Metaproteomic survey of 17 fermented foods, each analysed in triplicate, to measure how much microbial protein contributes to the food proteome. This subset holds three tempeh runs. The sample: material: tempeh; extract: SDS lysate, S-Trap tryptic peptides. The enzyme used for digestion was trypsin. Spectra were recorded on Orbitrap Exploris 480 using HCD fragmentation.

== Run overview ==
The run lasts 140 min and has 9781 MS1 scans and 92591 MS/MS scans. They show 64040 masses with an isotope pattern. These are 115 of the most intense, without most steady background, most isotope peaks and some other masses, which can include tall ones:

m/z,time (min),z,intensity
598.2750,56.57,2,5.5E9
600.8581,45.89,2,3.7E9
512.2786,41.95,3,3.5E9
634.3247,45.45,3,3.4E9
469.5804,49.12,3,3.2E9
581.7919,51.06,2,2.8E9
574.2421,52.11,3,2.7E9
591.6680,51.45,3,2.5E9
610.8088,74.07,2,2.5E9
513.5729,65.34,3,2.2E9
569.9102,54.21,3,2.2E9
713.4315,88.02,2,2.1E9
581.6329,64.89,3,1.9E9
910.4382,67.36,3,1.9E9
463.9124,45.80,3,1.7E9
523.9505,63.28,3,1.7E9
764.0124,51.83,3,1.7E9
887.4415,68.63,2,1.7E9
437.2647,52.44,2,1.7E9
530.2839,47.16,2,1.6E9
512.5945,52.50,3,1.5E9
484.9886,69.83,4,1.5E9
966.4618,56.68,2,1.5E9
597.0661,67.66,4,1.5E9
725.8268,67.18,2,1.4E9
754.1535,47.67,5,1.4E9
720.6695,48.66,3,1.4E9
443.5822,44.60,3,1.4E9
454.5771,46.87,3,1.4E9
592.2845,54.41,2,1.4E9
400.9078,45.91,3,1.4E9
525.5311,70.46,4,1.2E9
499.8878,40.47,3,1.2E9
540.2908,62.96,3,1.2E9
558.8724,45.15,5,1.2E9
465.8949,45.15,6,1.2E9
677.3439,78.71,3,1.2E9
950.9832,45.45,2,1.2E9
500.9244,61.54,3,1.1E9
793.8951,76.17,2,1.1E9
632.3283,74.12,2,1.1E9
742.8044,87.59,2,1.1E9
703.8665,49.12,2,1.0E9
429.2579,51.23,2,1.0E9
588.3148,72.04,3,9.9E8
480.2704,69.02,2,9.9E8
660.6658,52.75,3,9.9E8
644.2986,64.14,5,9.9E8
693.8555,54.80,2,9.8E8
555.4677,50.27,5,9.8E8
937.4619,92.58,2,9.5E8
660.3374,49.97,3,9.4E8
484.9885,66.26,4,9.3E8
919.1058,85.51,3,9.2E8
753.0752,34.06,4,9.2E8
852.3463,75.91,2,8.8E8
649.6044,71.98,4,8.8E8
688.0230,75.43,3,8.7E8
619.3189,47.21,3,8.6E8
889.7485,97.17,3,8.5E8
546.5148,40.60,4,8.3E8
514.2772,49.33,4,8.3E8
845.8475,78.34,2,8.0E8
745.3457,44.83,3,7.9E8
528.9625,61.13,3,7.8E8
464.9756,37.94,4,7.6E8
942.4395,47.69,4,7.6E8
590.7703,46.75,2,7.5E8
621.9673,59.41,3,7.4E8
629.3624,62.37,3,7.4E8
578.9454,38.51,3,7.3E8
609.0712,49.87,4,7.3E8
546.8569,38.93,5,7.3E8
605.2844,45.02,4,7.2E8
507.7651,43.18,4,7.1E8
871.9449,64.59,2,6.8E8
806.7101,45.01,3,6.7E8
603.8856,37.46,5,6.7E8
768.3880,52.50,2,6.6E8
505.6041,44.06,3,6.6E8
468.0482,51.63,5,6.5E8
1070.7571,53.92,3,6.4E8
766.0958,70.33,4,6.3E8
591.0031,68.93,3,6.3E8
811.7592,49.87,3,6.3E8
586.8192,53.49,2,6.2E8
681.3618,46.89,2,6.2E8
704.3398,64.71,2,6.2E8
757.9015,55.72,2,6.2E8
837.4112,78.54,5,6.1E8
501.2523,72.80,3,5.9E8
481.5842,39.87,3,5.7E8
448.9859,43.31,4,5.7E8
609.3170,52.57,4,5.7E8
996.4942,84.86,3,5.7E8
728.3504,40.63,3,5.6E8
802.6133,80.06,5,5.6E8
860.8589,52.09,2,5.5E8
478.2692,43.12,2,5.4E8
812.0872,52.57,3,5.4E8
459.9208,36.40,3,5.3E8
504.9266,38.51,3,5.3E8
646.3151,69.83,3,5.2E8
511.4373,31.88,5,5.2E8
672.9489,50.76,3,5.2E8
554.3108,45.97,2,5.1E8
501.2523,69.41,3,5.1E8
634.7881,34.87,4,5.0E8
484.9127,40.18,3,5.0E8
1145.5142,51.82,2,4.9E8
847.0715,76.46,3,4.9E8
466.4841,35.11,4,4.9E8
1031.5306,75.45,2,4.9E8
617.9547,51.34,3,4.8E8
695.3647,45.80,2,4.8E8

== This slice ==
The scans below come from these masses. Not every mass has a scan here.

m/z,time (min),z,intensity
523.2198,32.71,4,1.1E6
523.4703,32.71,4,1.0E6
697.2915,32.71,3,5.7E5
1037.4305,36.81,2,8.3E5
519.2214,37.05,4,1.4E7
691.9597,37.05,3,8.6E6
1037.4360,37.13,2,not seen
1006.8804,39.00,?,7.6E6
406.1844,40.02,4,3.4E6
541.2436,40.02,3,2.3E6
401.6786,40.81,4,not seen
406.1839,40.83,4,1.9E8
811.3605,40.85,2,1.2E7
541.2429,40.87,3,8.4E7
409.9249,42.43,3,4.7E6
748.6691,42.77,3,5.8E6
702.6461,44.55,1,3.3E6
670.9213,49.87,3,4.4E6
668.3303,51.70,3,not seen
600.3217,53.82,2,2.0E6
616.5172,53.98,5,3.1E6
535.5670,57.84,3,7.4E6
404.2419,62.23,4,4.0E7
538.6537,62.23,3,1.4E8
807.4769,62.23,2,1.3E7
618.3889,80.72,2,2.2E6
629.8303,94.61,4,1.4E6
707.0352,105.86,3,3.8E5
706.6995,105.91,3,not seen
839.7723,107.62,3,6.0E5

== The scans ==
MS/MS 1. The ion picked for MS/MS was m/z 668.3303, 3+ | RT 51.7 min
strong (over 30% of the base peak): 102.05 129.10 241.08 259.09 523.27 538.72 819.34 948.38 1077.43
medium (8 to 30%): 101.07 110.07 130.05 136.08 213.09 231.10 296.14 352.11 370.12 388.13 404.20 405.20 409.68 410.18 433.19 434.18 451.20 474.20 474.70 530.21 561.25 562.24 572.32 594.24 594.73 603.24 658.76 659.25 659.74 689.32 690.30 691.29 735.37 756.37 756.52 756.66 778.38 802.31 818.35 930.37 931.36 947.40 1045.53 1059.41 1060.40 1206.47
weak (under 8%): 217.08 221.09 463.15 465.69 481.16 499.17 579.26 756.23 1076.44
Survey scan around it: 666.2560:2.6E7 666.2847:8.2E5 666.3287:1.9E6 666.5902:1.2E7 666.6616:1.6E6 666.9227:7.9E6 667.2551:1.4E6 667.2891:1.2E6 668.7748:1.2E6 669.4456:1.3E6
Proposed sequence: none found

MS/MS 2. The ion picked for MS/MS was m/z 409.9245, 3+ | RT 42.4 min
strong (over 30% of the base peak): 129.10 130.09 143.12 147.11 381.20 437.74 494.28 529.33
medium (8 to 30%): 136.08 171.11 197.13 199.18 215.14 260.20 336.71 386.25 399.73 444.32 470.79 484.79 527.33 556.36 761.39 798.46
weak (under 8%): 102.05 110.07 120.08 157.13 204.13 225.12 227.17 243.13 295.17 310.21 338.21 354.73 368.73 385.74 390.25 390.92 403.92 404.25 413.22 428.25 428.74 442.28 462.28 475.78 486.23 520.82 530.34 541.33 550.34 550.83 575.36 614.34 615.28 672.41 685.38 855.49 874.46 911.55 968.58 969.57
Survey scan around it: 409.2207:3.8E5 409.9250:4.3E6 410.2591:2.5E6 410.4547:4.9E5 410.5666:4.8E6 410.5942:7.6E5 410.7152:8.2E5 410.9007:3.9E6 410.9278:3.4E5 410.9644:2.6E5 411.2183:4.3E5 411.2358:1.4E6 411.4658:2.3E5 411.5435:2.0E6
Proposed sequence: GLTRKPMALIK
Match confidence: firm
Matched peaks:
147.11	y1
260.20	y2
444.32	y4
575.36	y5
672.41	y6
336.71	y6++
529.33	y9++
390.92	y10+++
171.11	b2
556.36	b5
855.49	b8
428.25	b8++
484.79	b9++
541.33	b10++
129.10	y1-H2O
130.09	y1-NH3
520.82	y9-NH3++
475.78	b9-H2O++
143.12	a2
403.92	p-H2O+++
404.25	p-NH3+++
386.25	internal-TRK
413.22	internal-PMAL

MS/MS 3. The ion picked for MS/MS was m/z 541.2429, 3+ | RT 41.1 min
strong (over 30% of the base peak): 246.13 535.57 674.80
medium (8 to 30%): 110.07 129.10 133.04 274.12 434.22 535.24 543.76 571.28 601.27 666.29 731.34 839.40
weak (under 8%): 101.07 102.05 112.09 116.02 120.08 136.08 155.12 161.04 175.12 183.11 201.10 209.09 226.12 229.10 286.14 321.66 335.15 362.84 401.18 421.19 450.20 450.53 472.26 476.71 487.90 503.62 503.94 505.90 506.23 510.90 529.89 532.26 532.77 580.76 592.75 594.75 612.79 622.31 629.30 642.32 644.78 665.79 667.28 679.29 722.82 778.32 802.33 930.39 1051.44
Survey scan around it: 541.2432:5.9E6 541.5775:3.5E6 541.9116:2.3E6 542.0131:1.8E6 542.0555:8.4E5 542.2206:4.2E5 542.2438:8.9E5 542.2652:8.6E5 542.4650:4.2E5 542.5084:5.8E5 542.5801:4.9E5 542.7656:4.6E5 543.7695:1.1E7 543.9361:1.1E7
Proposed sequence: C[+57.0215]LFDRQC[+57.0215]AHVC[+57.0215]R
Match confidence: firm
Matched peaks:
175.12	y1
335.15	y2
434.22	y3
571.28	y4
286.14	y4++
642.32	y5
321.66	y5++
543.76	y8++
601.27	y9++
401.18	y9+++
674.80	y10++
450.20	y10+++
731.34	y11++
487.90	y11+++
274.12	b2
421.19	b3
1051.44	b8
594.75	b9++
592.75	y9-NH3++
666.29	y10-NH3++
722.82	y11-NH3++
133.04	a1
246.13	a2
535.24	p-H2O+++
535.57	p-NH3+++
101.07	Q immonium
110.07	H immonium
112.09	R-NH3 immonium
120.08	F immonium
450.53	y10+++ iso1

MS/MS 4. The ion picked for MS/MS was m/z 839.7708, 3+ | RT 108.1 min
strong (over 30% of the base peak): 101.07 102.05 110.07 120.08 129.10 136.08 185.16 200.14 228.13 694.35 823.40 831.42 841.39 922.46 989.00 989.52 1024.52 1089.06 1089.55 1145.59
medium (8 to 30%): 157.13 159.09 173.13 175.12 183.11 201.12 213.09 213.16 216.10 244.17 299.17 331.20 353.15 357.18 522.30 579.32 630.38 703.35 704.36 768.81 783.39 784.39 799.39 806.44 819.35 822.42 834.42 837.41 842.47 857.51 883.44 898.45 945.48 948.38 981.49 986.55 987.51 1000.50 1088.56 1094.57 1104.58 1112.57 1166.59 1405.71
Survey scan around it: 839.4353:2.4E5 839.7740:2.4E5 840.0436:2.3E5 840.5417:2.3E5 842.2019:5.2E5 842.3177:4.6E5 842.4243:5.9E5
Proposed sequence: NILEASYDTKFEEIN[+0.9840]KVLFSR
Match confidence: fair
Matched peaks:
175.12	y1
522.30	y4
806.44	y13++
945.48	y15++
989.00	y16++
1024.52	y17++
1145.59	y19++
228.13	b2
200.14	a2
102.05	E immonium
120.08	F immonium
136.08	Y immonium

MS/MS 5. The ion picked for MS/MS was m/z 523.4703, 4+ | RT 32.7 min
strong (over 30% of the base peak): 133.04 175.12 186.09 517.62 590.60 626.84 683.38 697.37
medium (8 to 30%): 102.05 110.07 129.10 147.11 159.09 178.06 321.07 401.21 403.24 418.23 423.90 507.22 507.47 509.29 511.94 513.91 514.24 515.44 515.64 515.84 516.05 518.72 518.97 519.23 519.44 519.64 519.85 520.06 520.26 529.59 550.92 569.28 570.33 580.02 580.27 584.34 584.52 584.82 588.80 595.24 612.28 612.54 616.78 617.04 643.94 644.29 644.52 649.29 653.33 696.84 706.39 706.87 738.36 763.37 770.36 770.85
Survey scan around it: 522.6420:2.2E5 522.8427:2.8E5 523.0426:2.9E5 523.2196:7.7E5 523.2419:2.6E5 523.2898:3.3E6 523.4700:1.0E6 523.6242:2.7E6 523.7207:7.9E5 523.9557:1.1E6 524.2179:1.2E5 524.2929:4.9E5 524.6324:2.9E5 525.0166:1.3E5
Proposed sequence: C[+57.0215]C[+57.0215]TEM[+15.9949]SELRSPKC[+57.0215]QC[+57.0215]K isolated at M+1
Match confidence: firm
Matched peaks:
147.11	y1
595.24	y4
588.80	y9++
653.33	y10++
696.84	y11++
770.36	y12++
513.91	y12+++
590.60	y14+++
643.94	y15+++
321.07	b2
129.10	y1-H2O
738.36	y12-CH4SO++
133.04	a1
507.22	p-CH4SO++++
518.72	p-H2O++++
518.97	p-NH3++++
102.05	E immonium
507.47	p-CH4SO++++ iso1

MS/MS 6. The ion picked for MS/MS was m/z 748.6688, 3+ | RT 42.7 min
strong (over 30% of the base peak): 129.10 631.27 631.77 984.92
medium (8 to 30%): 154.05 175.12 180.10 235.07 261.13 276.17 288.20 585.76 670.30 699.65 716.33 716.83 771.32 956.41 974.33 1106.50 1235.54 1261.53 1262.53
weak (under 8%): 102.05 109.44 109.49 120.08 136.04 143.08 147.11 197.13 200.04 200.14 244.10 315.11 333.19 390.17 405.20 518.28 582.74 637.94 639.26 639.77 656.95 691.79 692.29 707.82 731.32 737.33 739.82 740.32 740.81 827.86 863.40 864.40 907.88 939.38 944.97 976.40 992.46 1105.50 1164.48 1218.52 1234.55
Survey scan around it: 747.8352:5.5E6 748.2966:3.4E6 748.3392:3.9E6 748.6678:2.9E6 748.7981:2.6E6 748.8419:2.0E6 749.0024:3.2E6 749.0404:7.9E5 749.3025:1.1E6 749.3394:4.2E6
Proposed sequence: FKGPC[+57.0215]LSDTNC[+57.0215]GSVC[+57.0215]RTER
Match confidence: good
Matched peaks:
175.12	y1
670.30	y11++
771.32	y13++
827.86	y14++
907.88	y15++
956.41	y16++
637.94	y16+++
984.92	y17++
656.95	y17+++
699.65	y18+++
276.17	b2
333.19	b3
976.40	y17-NH3++
1262.53	b11-H2O
631.77	b11-H2O++
315.11	internal-GPC[+57.0215]
102.05	E immonium
120.08	F immonium
Looks chimeric with: IM[+15.9949]ENQSEELEEK [z=2] - y1 147.11, b2 261.13, b3 390.17, y3 405.20, y4 518.28, y7 863.40, y9 1105.50, y10 1234.55

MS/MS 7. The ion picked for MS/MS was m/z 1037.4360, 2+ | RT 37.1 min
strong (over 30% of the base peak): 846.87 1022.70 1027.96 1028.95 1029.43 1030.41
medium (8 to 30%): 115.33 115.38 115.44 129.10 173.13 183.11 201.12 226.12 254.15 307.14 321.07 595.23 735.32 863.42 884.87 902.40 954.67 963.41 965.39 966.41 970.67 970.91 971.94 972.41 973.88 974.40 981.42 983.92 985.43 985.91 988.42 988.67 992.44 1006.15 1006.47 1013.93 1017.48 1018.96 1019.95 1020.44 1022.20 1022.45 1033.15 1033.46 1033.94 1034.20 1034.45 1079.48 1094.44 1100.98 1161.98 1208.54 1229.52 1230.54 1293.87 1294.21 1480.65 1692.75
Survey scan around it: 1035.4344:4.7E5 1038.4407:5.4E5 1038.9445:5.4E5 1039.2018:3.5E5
Proposed sequence: C[+57.0215]C[+57.0215]TEMSELRSPKC[+57.0215]QC[+57.0215]K
Match confidence: tentative
Matched peaks:
307.14	y2
595.23	y4
321.07	b2
129.10	y1-H2O

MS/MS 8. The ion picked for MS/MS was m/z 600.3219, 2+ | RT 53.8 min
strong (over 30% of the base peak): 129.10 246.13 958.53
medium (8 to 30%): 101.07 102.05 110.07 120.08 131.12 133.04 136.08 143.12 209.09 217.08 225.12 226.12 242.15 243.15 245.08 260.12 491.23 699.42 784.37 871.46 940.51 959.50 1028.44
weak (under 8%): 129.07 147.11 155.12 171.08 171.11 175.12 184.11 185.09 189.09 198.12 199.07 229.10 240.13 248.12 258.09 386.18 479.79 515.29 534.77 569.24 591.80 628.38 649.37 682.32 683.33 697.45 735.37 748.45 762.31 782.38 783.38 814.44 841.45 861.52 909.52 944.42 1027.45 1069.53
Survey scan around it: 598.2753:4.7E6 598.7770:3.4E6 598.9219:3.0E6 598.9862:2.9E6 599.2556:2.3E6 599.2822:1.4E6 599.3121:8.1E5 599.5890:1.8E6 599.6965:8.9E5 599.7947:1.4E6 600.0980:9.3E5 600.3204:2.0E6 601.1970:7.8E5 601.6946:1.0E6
Proposed sequence: LQSGDALRVPSG
Match confidence: good
Matched peaks:
260.12	y3
515.29	y5
628.38	y6
699.42	y7
814.44	y8
871.46	y9
242.15	b2
841.45	b8
940.51	b9
1069.53	y11-NH3
534.77	y11-H2O++
225.12	b2-NH3
591.80	p-NH3++
101.07	Q immonium

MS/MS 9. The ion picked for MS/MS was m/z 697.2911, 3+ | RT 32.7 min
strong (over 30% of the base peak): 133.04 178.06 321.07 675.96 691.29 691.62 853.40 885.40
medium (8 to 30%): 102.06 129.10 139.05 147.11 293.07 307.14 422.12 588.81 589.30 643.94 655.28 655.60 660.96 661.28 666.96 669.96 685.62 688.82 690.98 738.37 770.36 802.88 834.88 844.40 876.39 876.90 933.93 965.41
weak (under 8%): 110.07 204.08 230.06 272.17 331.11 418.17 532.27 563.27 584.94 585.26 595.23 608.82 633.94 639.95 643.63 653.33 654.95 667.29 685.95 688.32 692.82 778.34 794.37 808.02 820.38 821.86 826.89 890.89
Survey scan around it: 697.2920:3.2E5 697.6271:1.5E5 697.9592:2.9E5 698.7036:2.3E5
Proposed sequence: C[+57.0215]C[+57.0215]TEM[+15.9949]SELRSPKC[+57.0215]QC[+57.0215]K
Match confidence: firm
Matched peaks:
147.11	y1
307.14	y2
595.23	y4
820.38	y6
532.27	y8++
588.81	y9++
653.33	y10++
770.36	y12++
834.88	y13++
885.40	y14++
965.41	y15++
321.07	b2
422.12	b3
129.10	y1-H2O
418.17	y3-NH3
688.32	y11-NH3++
802.88	y13-CH4SO++
853.40	y14-CH4SO++
876.39	y14-H2O++
876.90	y14-NH3++
133.04	a1
293.07	a2
675.96	p-CH4SO+++
691.29	p-H2O+++
691.62	p-NH3+++
102.06	E immonium
688.82	y11-NH3++ iso1

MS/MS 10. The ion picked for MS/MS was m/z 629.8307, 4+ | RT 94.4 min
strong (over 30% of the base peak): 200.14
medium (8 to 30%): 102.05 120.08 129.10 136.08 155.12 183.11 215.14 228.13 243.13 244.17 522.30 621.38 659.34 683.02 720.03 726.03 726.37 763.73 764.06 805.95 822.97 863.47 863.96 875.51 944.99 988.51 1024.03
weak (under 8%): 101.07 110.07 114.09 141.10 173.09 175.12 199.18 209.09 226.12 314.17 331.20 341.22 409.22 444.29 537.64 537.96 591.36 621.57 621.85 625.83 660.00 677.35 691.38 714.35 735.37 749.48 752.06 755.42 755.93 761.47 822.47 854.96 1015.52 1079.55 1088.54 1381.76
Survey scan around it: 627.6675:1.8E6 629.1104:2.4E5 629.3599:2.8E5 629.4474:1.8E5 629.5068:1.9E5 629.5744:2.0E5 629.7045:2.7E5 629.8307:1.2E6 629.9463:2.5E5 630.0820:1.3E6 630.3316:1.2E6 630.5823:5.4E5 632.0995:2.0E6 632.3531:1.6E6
Proposed sequence: NILEASYDTKFEEINKVLFSR
Match confidence: firm
Matched peaks:
175.12	y1
409.22	y3
522.30	y4
621.38	y5
1381.76	y11
691.38	y11++
755.42	y12++
805.95	y13++
537.64	y13+++
944.99	y15++
988.51	y16++
659.34	y16+++
1024.03	y17++
683.02	y17+++
1088.54	y18++
726.03	y18+++
763.73	y19+++
228.13	b2
341.22	b3
854.96	y14-NH3++
1015.52	y17-NH3++
1079.55	y18-H2O++
200.14	a2
215.14	internal-LE-CO
243.13	internal-LE
314.17	internal-LEA
102.05	E immonium
120.08	F immonium
136.08	Y immonium
726.37	y18+++ iso1
755.93	y12++ iso1
764.06	y19+++ iso1

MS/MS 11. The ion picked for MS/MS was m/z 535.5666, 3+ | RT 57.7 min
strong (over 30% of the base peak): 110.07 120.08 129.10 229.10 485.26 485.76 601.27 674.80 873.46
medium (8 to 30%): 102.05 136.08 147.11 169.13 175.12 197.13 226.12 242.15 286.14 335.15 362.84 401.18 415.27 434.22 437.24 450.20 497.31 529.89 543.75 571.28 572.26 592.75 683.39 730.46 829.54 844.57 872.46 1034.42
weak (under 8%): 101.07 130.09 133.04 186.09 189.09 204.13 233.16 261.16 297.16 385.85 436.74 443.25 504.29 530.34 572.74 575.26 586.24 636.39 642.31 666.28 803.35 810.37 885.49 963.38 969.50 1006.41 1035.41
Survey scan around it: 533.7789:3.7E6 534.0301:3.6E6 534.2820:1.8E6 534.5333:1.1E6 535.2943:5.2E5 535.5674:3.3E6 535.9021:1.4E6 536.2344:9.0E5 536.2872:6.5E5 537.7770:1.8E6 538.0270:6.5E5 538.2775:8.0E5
Against scan 3, this peptide measures about 17.03 Da lighter. Recurring here: that scan's y4, y4++, y5, y8++, y9++, y9+++, y10++ and y10+++. Shifted by that mass, divided by the ion's charge: scan 3's b8 to 1034.42, b9++ to 586.24.
Proposed sequence: C[+39.9949]LFDRQC[+57.0215]AHVC[+57.0215]R
Match confidence: fair
Matched peaks:
175.12	y1
335.15	y2
434.22	y3
571.28	y4
286.14	y4++
642.31	y5
543.75	y8++
601.27	y9++
401.18	y9+++
674.80	y10++
450.20	y10+++
803.35	b6
963.38	b7
1034.42	b8
586.24	b9++
592.75	y9-NH3++
229.10	a2
529.89	p-NH3+++
233.16	internal-LF-CO
261.16	internal-LF
101.07	Q immonium
110.07	H immonium
120.08	F immonium
133.04	C(cam) immonium

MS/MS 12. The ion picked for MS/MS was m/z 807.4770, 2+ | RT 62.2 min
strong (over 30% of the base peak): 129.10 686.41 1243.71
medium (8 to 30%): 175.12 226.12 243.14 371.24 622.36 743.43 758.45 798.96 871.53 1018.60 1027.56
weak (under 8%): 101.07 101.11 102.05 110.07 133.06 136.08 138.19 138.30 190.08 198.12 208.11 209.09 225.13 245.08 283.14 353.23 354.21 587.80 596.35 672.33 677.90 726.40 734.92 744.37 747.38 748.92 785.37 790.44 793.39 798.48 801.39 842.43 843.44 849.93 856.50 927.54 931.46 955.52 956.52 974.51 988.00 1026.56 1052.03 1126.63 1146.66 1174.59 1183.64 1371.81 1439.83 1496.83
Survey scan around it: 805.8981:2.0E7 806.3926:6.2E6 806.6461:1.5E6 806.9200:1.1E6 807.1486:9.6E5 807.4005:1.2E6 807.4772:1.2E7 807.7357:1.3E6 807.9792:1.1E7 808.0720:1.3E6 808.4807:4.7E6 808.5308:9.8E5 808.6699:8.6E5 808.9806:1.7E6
Proposed sequence: KNKPQFLAGAASLLR
Match confidence: firm
Matched peaks:
175.12	y1
758.45	y8
871.53	y9
1018.60	y10
1146.66	y11
1243.71	y12
622.36	y12++
1371.81	y13
686.41	y13++
243.14	b2
371.24	b3
596.35	b5
856.50	b7
927.54	b8
1126.63	b11
1439.83	b14
734.92	y14-NH3++
225.13	b2-H2O
226.12	b2-NH3
353.23	b3-H2O
354.21	b3-NH3
726.40	b6-NH3
101.11	a1
798.48	p-H2O++
798.96	p-NH3++
101.07	Q immonium

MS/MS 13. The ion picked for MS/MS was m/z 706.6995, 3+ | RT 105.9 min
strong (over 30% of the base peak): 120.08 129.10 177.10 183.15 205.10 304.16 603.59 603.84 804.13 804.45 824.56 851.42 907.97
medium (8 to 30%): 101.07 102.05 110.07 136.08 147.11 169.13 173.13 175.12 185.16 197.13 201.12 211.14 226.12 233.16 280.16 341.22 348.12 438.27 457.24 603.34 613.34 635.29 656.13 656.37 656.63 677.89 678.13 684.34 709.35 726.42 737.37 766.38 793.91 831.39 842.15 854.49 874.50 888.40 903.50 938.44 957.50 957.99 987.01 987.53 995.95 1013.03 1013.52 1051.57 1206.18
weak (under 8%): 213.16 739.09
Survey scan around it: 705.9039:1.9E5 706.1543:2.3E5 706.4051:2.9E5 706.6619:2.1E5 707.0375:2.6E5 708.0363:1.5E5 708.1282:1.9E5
Proposed sequence: GFVIDIEETEMKLRPPFP
Match confidence: good
Matched peaks:
457.24	y4
613.34	y5
726.42	y6
737.37	y12++
793.91	y13++
851.42	y14++
907.97	y15++
957.50	y16++
205.10	b2
304.16	b3
177.10	a2
102.05	E immonium
120.08	F immonium
957.99	y16++ iso1

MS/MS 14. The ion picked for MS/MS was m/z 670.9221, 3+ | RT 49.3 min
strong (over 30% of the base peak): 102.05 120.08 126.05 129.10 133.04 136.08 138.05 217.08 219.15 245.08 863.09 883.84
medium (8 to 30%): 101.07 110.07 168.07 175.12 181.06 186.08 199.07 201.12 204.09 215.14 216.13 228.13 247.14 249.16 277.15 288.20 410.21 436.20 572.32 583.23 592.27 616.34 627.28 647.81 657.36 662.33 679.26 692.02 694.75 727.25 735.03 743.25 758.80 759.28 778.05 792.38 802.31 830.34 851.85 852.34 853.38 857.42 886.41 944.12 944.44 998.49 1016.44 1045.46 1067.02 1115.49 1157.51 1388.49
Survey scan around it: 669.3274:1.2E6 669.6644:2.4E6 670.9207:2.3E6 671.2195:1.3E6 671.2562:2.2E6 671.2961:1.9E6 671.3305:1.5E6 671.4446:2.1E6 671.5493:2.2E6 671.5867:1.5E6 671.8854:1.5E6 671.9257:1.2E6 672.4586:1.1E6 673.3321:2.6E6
Proposed sequence: DEYSKPC[+57.0215]C[+57.0215]DLC[+57.0215]M[+15.9949]C[+57.0215]TR
Match confidence: firm
Matched peaks:
175.12	y1
436.20	y3
583.23	y4
1388.49	y10
694.75	y10++
758.80	y11++
802.31	y12++
883.84	y13++
245.08	b2
679.26	y5-CH4SO
851.85	y13-CH4SO++
217.08	a2
102.05	E immonium
133.04	C(cam) immonium
136.08	Y immonium
852.34	y13-CH4SO++ iso1

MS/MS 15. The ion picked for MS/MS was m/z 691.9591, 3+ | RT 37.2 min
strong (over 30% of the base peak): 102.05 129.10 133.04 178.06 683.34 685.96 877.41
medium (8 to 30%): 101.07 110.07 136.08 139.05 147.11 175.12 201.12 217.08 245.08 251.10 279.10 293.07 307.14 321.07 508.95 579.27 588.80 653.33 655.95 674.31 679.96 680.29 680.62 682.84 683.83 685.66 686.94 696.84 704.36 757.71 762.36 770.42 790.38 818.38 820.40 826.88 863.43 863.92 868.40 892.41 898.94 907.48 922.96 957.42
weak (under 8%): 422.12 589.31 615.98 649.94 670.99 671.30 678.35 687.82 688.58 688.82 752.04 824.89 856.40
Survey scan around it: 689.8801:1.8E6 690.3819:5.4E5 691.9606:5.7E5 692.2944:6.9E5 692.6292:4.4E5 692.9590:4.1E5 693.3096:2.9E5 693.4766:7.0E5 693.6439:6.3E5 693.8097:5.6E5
Against scan 9, this peptide measures about 16.00 Da lighter. Shared peaks include that scan's b2, b3, y1, y2, y9++ and y10++. Moved by the same mass, divided by the ion's charge: that scan's y12++ to 762.36, y13++ to 826.88, y14++ to 877.41, y15++ to 957.42.
Proposed sequence: C[+57.0215]C[+57.0215]TEMSELRSPKC[+57.0215]QC[+57.0215]K
Match confidence: firm
Matched peaks:
147.11	y1
307.14	y2
588.80	y9++
653.33	y10++
696.84	y11++
762.36	y12++
826.88	y13++
877.41	y14++
957.42	y15++
321.07	b2
422.12	b3
129.10	y1-H2O
868.40	y14-H2O++
133.04	a1
293.07	a2
685.96	p-H2O+++
101.07	Q immonium
102.05	E immonium

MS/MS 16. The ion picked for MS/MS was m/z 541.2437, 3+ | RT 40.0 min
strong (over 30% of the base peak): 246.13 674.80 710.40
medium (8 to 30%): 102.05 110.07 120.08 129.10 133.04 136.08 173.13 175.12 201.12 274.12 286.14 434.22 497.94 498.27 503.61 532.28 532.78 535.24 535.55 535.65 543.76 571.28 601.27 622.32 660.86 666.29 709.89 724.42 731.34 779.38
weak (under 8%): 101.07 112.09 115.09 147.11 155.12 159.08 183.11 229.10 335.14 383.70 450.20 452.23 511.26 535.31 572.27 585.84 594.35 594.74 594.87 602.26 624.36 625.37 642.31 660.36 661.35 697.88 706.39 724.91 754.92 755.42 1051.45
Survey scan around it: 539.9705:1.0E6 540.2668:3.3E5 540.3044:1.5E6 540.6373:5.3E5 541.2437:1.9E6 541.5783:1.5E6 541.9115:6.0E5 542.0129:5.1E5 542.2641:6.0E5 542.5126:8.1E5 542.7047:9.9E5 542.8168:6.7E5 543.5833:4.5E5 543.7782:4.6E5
Same precursor as scan 3. Shared peaks include that scan's y4, y4++, y5, y8++, y9++, y10++, y10+++ and y11++.
Proposed sequence: C[+57.0215]LFDRQC[+57.0215]AHVC[+57.0215]R
Match confidence: firm
Matched peaks:
175.12	y1
434.22	y3
571.28	y4
286.14	y4++
642.31	y5
543.76	y8++
601.27	y9++
674.80	y10++
450.20	y10+++
731.34	y11++
274.12	b2
1051.45	b8
666.29	y10-NH3++
133.04	a1
246.13	a2
535.24	p-H2O+++
101.07	Q immonium
110.07	H immonium
112.09	R-NH3 immonium
120.08	F immonium

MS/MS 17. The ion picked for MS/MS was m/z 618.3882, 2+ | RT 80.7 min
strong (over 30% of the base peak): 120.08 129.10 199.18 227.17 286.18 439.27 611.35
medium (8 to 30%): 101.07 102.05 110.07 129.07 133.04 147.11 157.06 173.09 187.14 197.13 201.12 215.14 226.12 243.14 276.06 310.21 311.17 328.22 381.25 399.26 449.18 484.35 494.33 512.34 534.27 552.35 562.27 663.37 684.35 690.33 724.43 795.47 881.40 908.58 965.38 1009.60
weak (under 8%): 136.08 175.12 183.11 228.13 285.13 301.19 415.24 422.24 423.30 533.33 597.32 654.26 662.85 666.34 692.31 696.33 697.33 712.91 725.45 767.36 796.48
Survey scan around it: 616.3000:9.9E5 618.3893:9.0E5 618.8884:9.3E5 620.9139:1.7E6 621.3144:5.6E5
Proposed sequence: LITLAIPVNKPG
Match confidence: firm
Matched peaks:
173.09	y2
301.19	y3
611.35	y6
724.43	y7
795.47	y8
1009.60	y10
227.17	b2
328.22	b3
512.34	b5
310.21	b3-H2O
423.30	b4-H2O
494.33	b5-H2O
199.18	a2
484.35	a5
286.18	internal-TLA
311.17	internal-PVN
381.25	internal-AIPV
399.26	internal-ITLA
439.27	internal-PVNK

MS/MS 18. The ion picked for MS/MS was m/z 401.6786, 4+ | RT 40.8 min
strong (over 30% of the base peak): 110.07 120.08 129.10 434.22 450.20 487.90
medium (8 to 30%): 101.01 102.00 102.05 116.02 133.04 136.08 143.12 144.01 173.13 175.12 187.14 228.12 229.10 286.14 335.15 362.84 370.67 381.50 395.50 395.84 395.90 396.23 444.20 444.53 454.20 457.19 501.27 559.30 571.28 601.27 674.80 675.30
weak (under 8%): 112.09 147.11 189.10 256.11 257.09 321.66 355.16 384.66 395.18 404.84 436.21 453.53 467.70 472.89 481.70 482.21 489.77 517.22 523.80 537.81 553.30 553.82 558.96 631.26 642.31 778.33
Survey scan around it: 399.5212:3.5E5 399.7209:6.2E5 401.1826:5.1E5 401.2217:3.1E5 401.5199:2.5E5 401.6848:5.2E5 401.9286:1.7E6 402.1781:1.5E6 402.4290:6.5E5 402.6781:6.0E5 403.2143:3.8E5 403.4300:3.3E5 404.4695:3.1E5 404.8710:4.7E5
Proposed sequence: unknown

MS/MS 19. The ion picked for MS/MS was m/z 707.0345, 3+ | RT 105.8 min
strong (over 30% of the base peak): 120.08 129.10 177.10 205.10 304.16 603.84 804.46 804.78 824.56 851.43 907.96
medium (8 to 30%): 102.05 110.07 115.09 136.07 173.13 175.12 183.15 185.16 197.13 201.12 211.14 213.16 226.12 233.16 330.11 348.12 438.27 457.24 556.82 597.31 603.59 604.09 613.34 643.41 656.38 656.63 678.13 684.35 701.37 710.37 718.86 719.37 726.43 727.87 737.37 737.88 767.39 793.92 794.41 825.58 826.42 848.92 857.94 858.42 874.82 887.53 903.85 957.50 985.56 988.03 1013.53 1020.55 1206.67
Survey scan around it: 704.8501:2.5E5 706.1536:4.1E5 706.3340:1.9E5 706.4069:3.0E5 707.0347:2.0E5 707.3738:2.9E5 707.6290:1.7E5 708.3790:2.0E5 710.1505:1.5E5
Proposed sequence: GFVIDIEETEMKLRPPFP isolated at M+1
Match confidence: firm
Matched peaks:
457.24	y4
613.34	y5
985.56	y8
737.37	y12++
793.92	y13++
851.43	y14++
907.96	y15++
957.50	y16++
205.10	b2
304.16	b3
177.10	a2
102.05	E immonium
120.08	F immonium

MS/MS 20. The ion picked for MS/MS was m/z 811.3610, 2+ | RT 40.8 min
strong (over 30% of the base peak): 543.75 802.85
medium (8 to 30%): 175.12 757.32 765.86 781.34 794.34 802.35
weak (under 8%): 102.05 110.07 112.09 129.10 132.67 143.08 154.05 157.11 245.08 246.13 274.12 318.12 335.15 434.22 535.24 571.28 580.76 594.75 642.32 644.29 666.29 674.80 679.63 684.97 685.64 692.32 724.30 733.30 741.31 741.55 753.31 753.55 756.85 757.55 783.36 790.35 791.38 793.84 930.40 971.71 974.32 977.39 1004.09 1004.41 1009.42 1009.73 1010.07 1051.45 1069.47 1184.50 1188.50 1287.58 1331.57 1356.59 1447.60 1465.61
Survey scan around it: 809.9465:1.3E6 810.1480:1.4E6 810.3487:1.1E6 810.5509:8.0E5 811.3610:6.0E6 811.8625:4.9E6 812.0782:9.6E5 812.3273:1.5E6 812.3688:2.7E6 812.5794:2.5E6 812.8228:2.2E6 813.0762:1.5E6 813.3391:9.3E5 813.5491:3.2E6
The same neutral mass as scan 3, at another charge and at about the same time. The peaks in common include that scan's b9++, y1, y2, y3, y4, y5, y8++ and y10++.
Proposed sequence: C[+57.0215]LFDRQC[+57.0215]AHVC[+57.0215]R
Match confidence: firm
Matched peaks:
175.12	y1
335.15	y2
434.22	y3
571.28	y4
642.32	y5
802.35	y6
930.40	y7
543.75	y8++
674.80	y10++
274.12	b2
692.32	b5
1051.45	b8
1188.50	b9
594.75	b9++
1287.58	b10
644.29	b10++
1447.60	b11
724.30	b11++
157.11	y1-H2O
318.12	y2-NH3
1069.47	y8-NH3
535.24	y8-NH3++
1184.50	y9-NH3
1331.57	y10-NH3
666.29	y10-NH3++
246.13	a2
802.85	p-NH3++
110.07	H immonium
112.09	R-NH3 immonium

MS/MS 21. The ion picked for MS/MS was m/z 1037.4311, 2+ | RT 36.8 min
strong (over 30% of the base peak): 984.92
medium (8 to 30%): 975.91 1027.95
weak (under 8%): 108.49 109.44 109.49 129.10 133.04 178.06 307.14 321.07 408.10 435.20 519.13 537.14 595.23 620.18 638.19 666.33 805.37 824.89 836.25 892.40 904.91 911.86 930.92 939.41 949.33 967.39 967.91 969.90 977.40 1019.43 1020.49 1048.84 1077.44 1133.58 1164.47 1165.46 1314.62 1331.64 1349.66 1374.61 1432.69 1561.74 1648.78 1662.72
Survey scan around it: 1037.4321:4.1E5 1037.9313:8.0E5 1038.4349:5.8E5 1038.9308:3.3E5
Against scan 9, this peptide measures about 16.00 Da lighter. Recurring here: scan 9's b2, y2 and y4.
Proposed sequence: C[+57.0215]C[+57.0215]TEMSELRSPKC[+57.0215]QC[+57.0215]K
Match confidence: good
Matched peaks:
307.14	y2
435.20	y3
595.23	y4
321.07	b2
129.10	y1-H2O
133.04	a1

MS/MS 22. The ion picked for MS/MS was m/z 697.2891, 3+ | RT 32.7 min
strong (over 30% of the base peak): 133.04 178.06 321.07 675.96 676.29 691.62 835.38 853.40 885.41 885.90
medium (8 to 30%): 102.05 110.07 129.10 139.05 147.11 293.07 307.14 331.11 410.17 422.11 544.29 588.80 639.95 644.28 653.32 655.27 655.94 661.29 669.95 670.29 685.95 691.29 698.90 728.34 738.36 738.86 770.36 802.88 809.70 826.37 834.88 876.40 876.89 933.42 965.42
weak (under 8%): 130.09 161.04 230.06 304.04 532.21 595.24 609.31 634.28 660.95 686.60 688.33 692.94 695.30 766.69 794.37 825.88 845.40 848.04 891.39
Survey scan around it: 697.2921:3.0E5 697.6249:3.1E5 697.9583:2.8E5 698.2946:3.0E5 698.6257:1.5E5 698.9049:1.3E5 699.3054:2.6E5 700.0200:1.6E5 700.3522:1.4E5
Same precursor as scan 9 and at about the same time. Shared peaks include scan 9's y2, y4, y9++, y10++, y12++, y13++, y14++ and y15++.
Proposed sequence: C[+57.0215]C[+57.0215]TEM[+15.9949]SELRSPKC[+57.0215]QC[+57.0215]K
Match confidence: firm
Matched peaks:
147.11	y1
307.14	y2
595.24	y4
588.80	y9++
653.32	y10++
770.36	y12++
834.88	y13++
885.41	y14++
965.42	y15++
321.07	b2
422.11	b3
129.10	y1-H2O
130.09	y1-NH3
688.33	y11-NH3++
738.36	y12-CH4SO++
802.88	y13-CH4SO++
825.88	y13-H2O++
826.37	y13-NH3++
853.40	y14-CH4SO++
876.40	y14-H2O++
876.89	y14-NH3++
933.42	y15-CH4SO++
133.04	a1
293.07	a2
675.96	p-CH4SO+++
691.29	p-H2O+++
691.62	p-NH3+++
102.05	E immonium
676.29	p-CH4SO+++ iso1
738.86	y12-CH4SO++ iso1
835.38	y13++ iso1
885.90	y14++ iso1

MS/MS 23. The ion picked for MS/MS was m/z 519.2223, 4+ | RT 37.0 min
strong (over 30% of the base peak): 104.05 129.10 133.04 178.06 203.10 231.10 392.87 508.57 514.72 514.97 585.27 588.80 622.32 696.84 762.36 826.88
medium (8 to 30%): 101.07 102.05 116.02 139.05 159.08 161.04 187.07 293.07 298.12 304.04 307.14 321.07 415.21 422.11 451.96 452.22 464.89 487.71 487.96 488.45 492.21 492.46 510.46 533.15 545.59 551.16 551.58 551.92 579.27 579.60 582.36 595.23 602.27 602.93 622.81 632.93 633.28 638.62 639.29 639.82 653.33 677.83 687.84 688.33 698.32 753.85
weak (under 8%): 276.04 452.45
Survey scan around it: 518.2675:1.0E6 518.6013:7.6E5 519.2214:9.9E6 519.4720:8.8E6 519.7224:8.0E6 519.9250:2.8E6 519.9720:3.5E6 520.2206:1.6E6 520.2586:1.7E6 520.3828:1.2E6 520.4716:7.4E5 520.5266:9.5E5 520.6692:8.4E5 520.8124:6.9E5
Same neutral mass as scan 15, in a different charge state and at about the same time. The peaks in common include scan 15's b2, b3, y2, y9++, y10++, y11++, y12++ and y13++.
Proposed sequence: C[+57.0215]C[+57.0215]TEMSELRSPKC[+57.0215]QC[+57.0215]K
Match confidence: firm
Matched peaks:
307.14	y2
595.23	y4
298.12	y4++
588.80	y9++
392.87	y9+++
653.33	y10++
696.84	y11++
464.89	y11+++
762.36	y12++
508.57	y12+++
826.88	y13++
585.27	y14+++
638.62	y15+++
321.07	b2
422.11	b3
551.16	b4
129.10	y1-H2O
687.84	y11-H2O++
688.33	y11-NH3++
753.85	y12-NH3++
533.15	b4-H2O
133.04	a1
293.07	a2
514.72	p-H2O++++
514.97	p-NH3++++
203.10	internal-TE-CO
231.10	internal-TE
101.07	Q immonium
102.05	E immonium
104.05	M immonium

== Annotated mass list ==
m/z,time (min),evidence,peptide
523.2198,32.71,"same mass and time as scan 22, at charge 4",C[+57.0215]C[+57.0215]TEM[+15.9949]SELRSPKC[+57.0215]QC[+57.0215]K
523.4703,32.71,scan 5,C[+57.0215]C[+57.0215]TEM[+15.9949]SELRSPKC[+57.0215]QC[+57.0215]K isolated at M+1
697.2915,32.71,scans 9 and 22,C[+57.0215]C[+57.0215]TEM[+15.9949]SELRSPKC[+57.0215]QC[+57.0215]K
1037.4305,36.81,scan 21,C[+57.0215]C[+57.0215]TEMSELRSPKC[+57.0215]QC[+57.0215]K
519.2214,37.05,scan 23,C[+57.0215]C[+57.0215]TEMSELRSPKC[+57.0215]QC[+57.0215]K
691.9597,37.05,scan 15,C[+57.0215]C[+57.0215]TEMSELRSPKC[+57.0215]QC[+57.0215]K
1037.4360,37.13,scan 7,C[+57.0215]C[+57.0215]TEMSELRSPKC[+57.0215]QC[+57.0215]K (uncertain)
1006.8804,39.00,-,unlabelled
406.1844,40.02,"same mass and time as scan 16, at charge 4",C[+57.0215]LFDRQC[+57.0215]AHVC[+57.0215]R
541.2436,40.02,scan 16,C[+57.0215]LFDRQC[+57.0215]AHVC[+57.0215]R
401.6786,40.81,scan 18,unlabelled
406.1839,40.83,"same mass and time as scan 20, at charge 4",C[+57.0215]LFDRQC[+57.0215]AHVC[+57.0215]R
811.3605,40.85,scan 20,C[+57.0215]LFDRQC[+57.0215]AHVC[+57.0215]R
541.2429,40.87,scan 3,C[+57.0215]LFDRQC[+57.0215]AHVC[+57.0215]R
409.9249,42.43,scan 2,GLTRKPMALIK
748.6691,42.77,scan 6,FKGPC[+57.0215]LSDTNC[+57.0215]GSVC[+57.0215]RTER
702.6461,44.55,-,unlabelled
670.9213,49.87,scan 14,DEYSKPC[+57.0215]C[+57.0215]DLC[+57.0215]M[+15.9949]C[+57.0215]TR
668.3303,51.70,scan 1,unlabelled
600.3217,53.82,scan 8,LQSGDALRVPSG
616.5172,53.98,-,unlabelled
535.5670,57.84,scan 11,C[+39.9949]LFDRQC[+57.0215]AHVC[+57.0215]R (uncertain)
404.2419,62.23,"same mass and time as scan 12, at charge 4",KNKPQFLAGAASLLR
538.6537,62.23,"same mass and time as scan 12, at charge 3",KNKPQFLAGAASLLR
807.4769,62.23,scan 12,KNKPQFLAGAASLLR
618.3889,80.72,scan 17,LITLAIPVNKPG
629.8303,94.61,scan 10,NILEASYDTKFEEINKVLFSR
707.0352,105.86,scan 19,GFVIDIEETEMKLRPPFP isolated at M+1
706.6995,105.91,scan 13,GFVIDIEETEMKLRPPFP
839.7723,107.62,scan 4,NILEASYDTKFEEIN[+0.9840]KVLFSR (uncertain)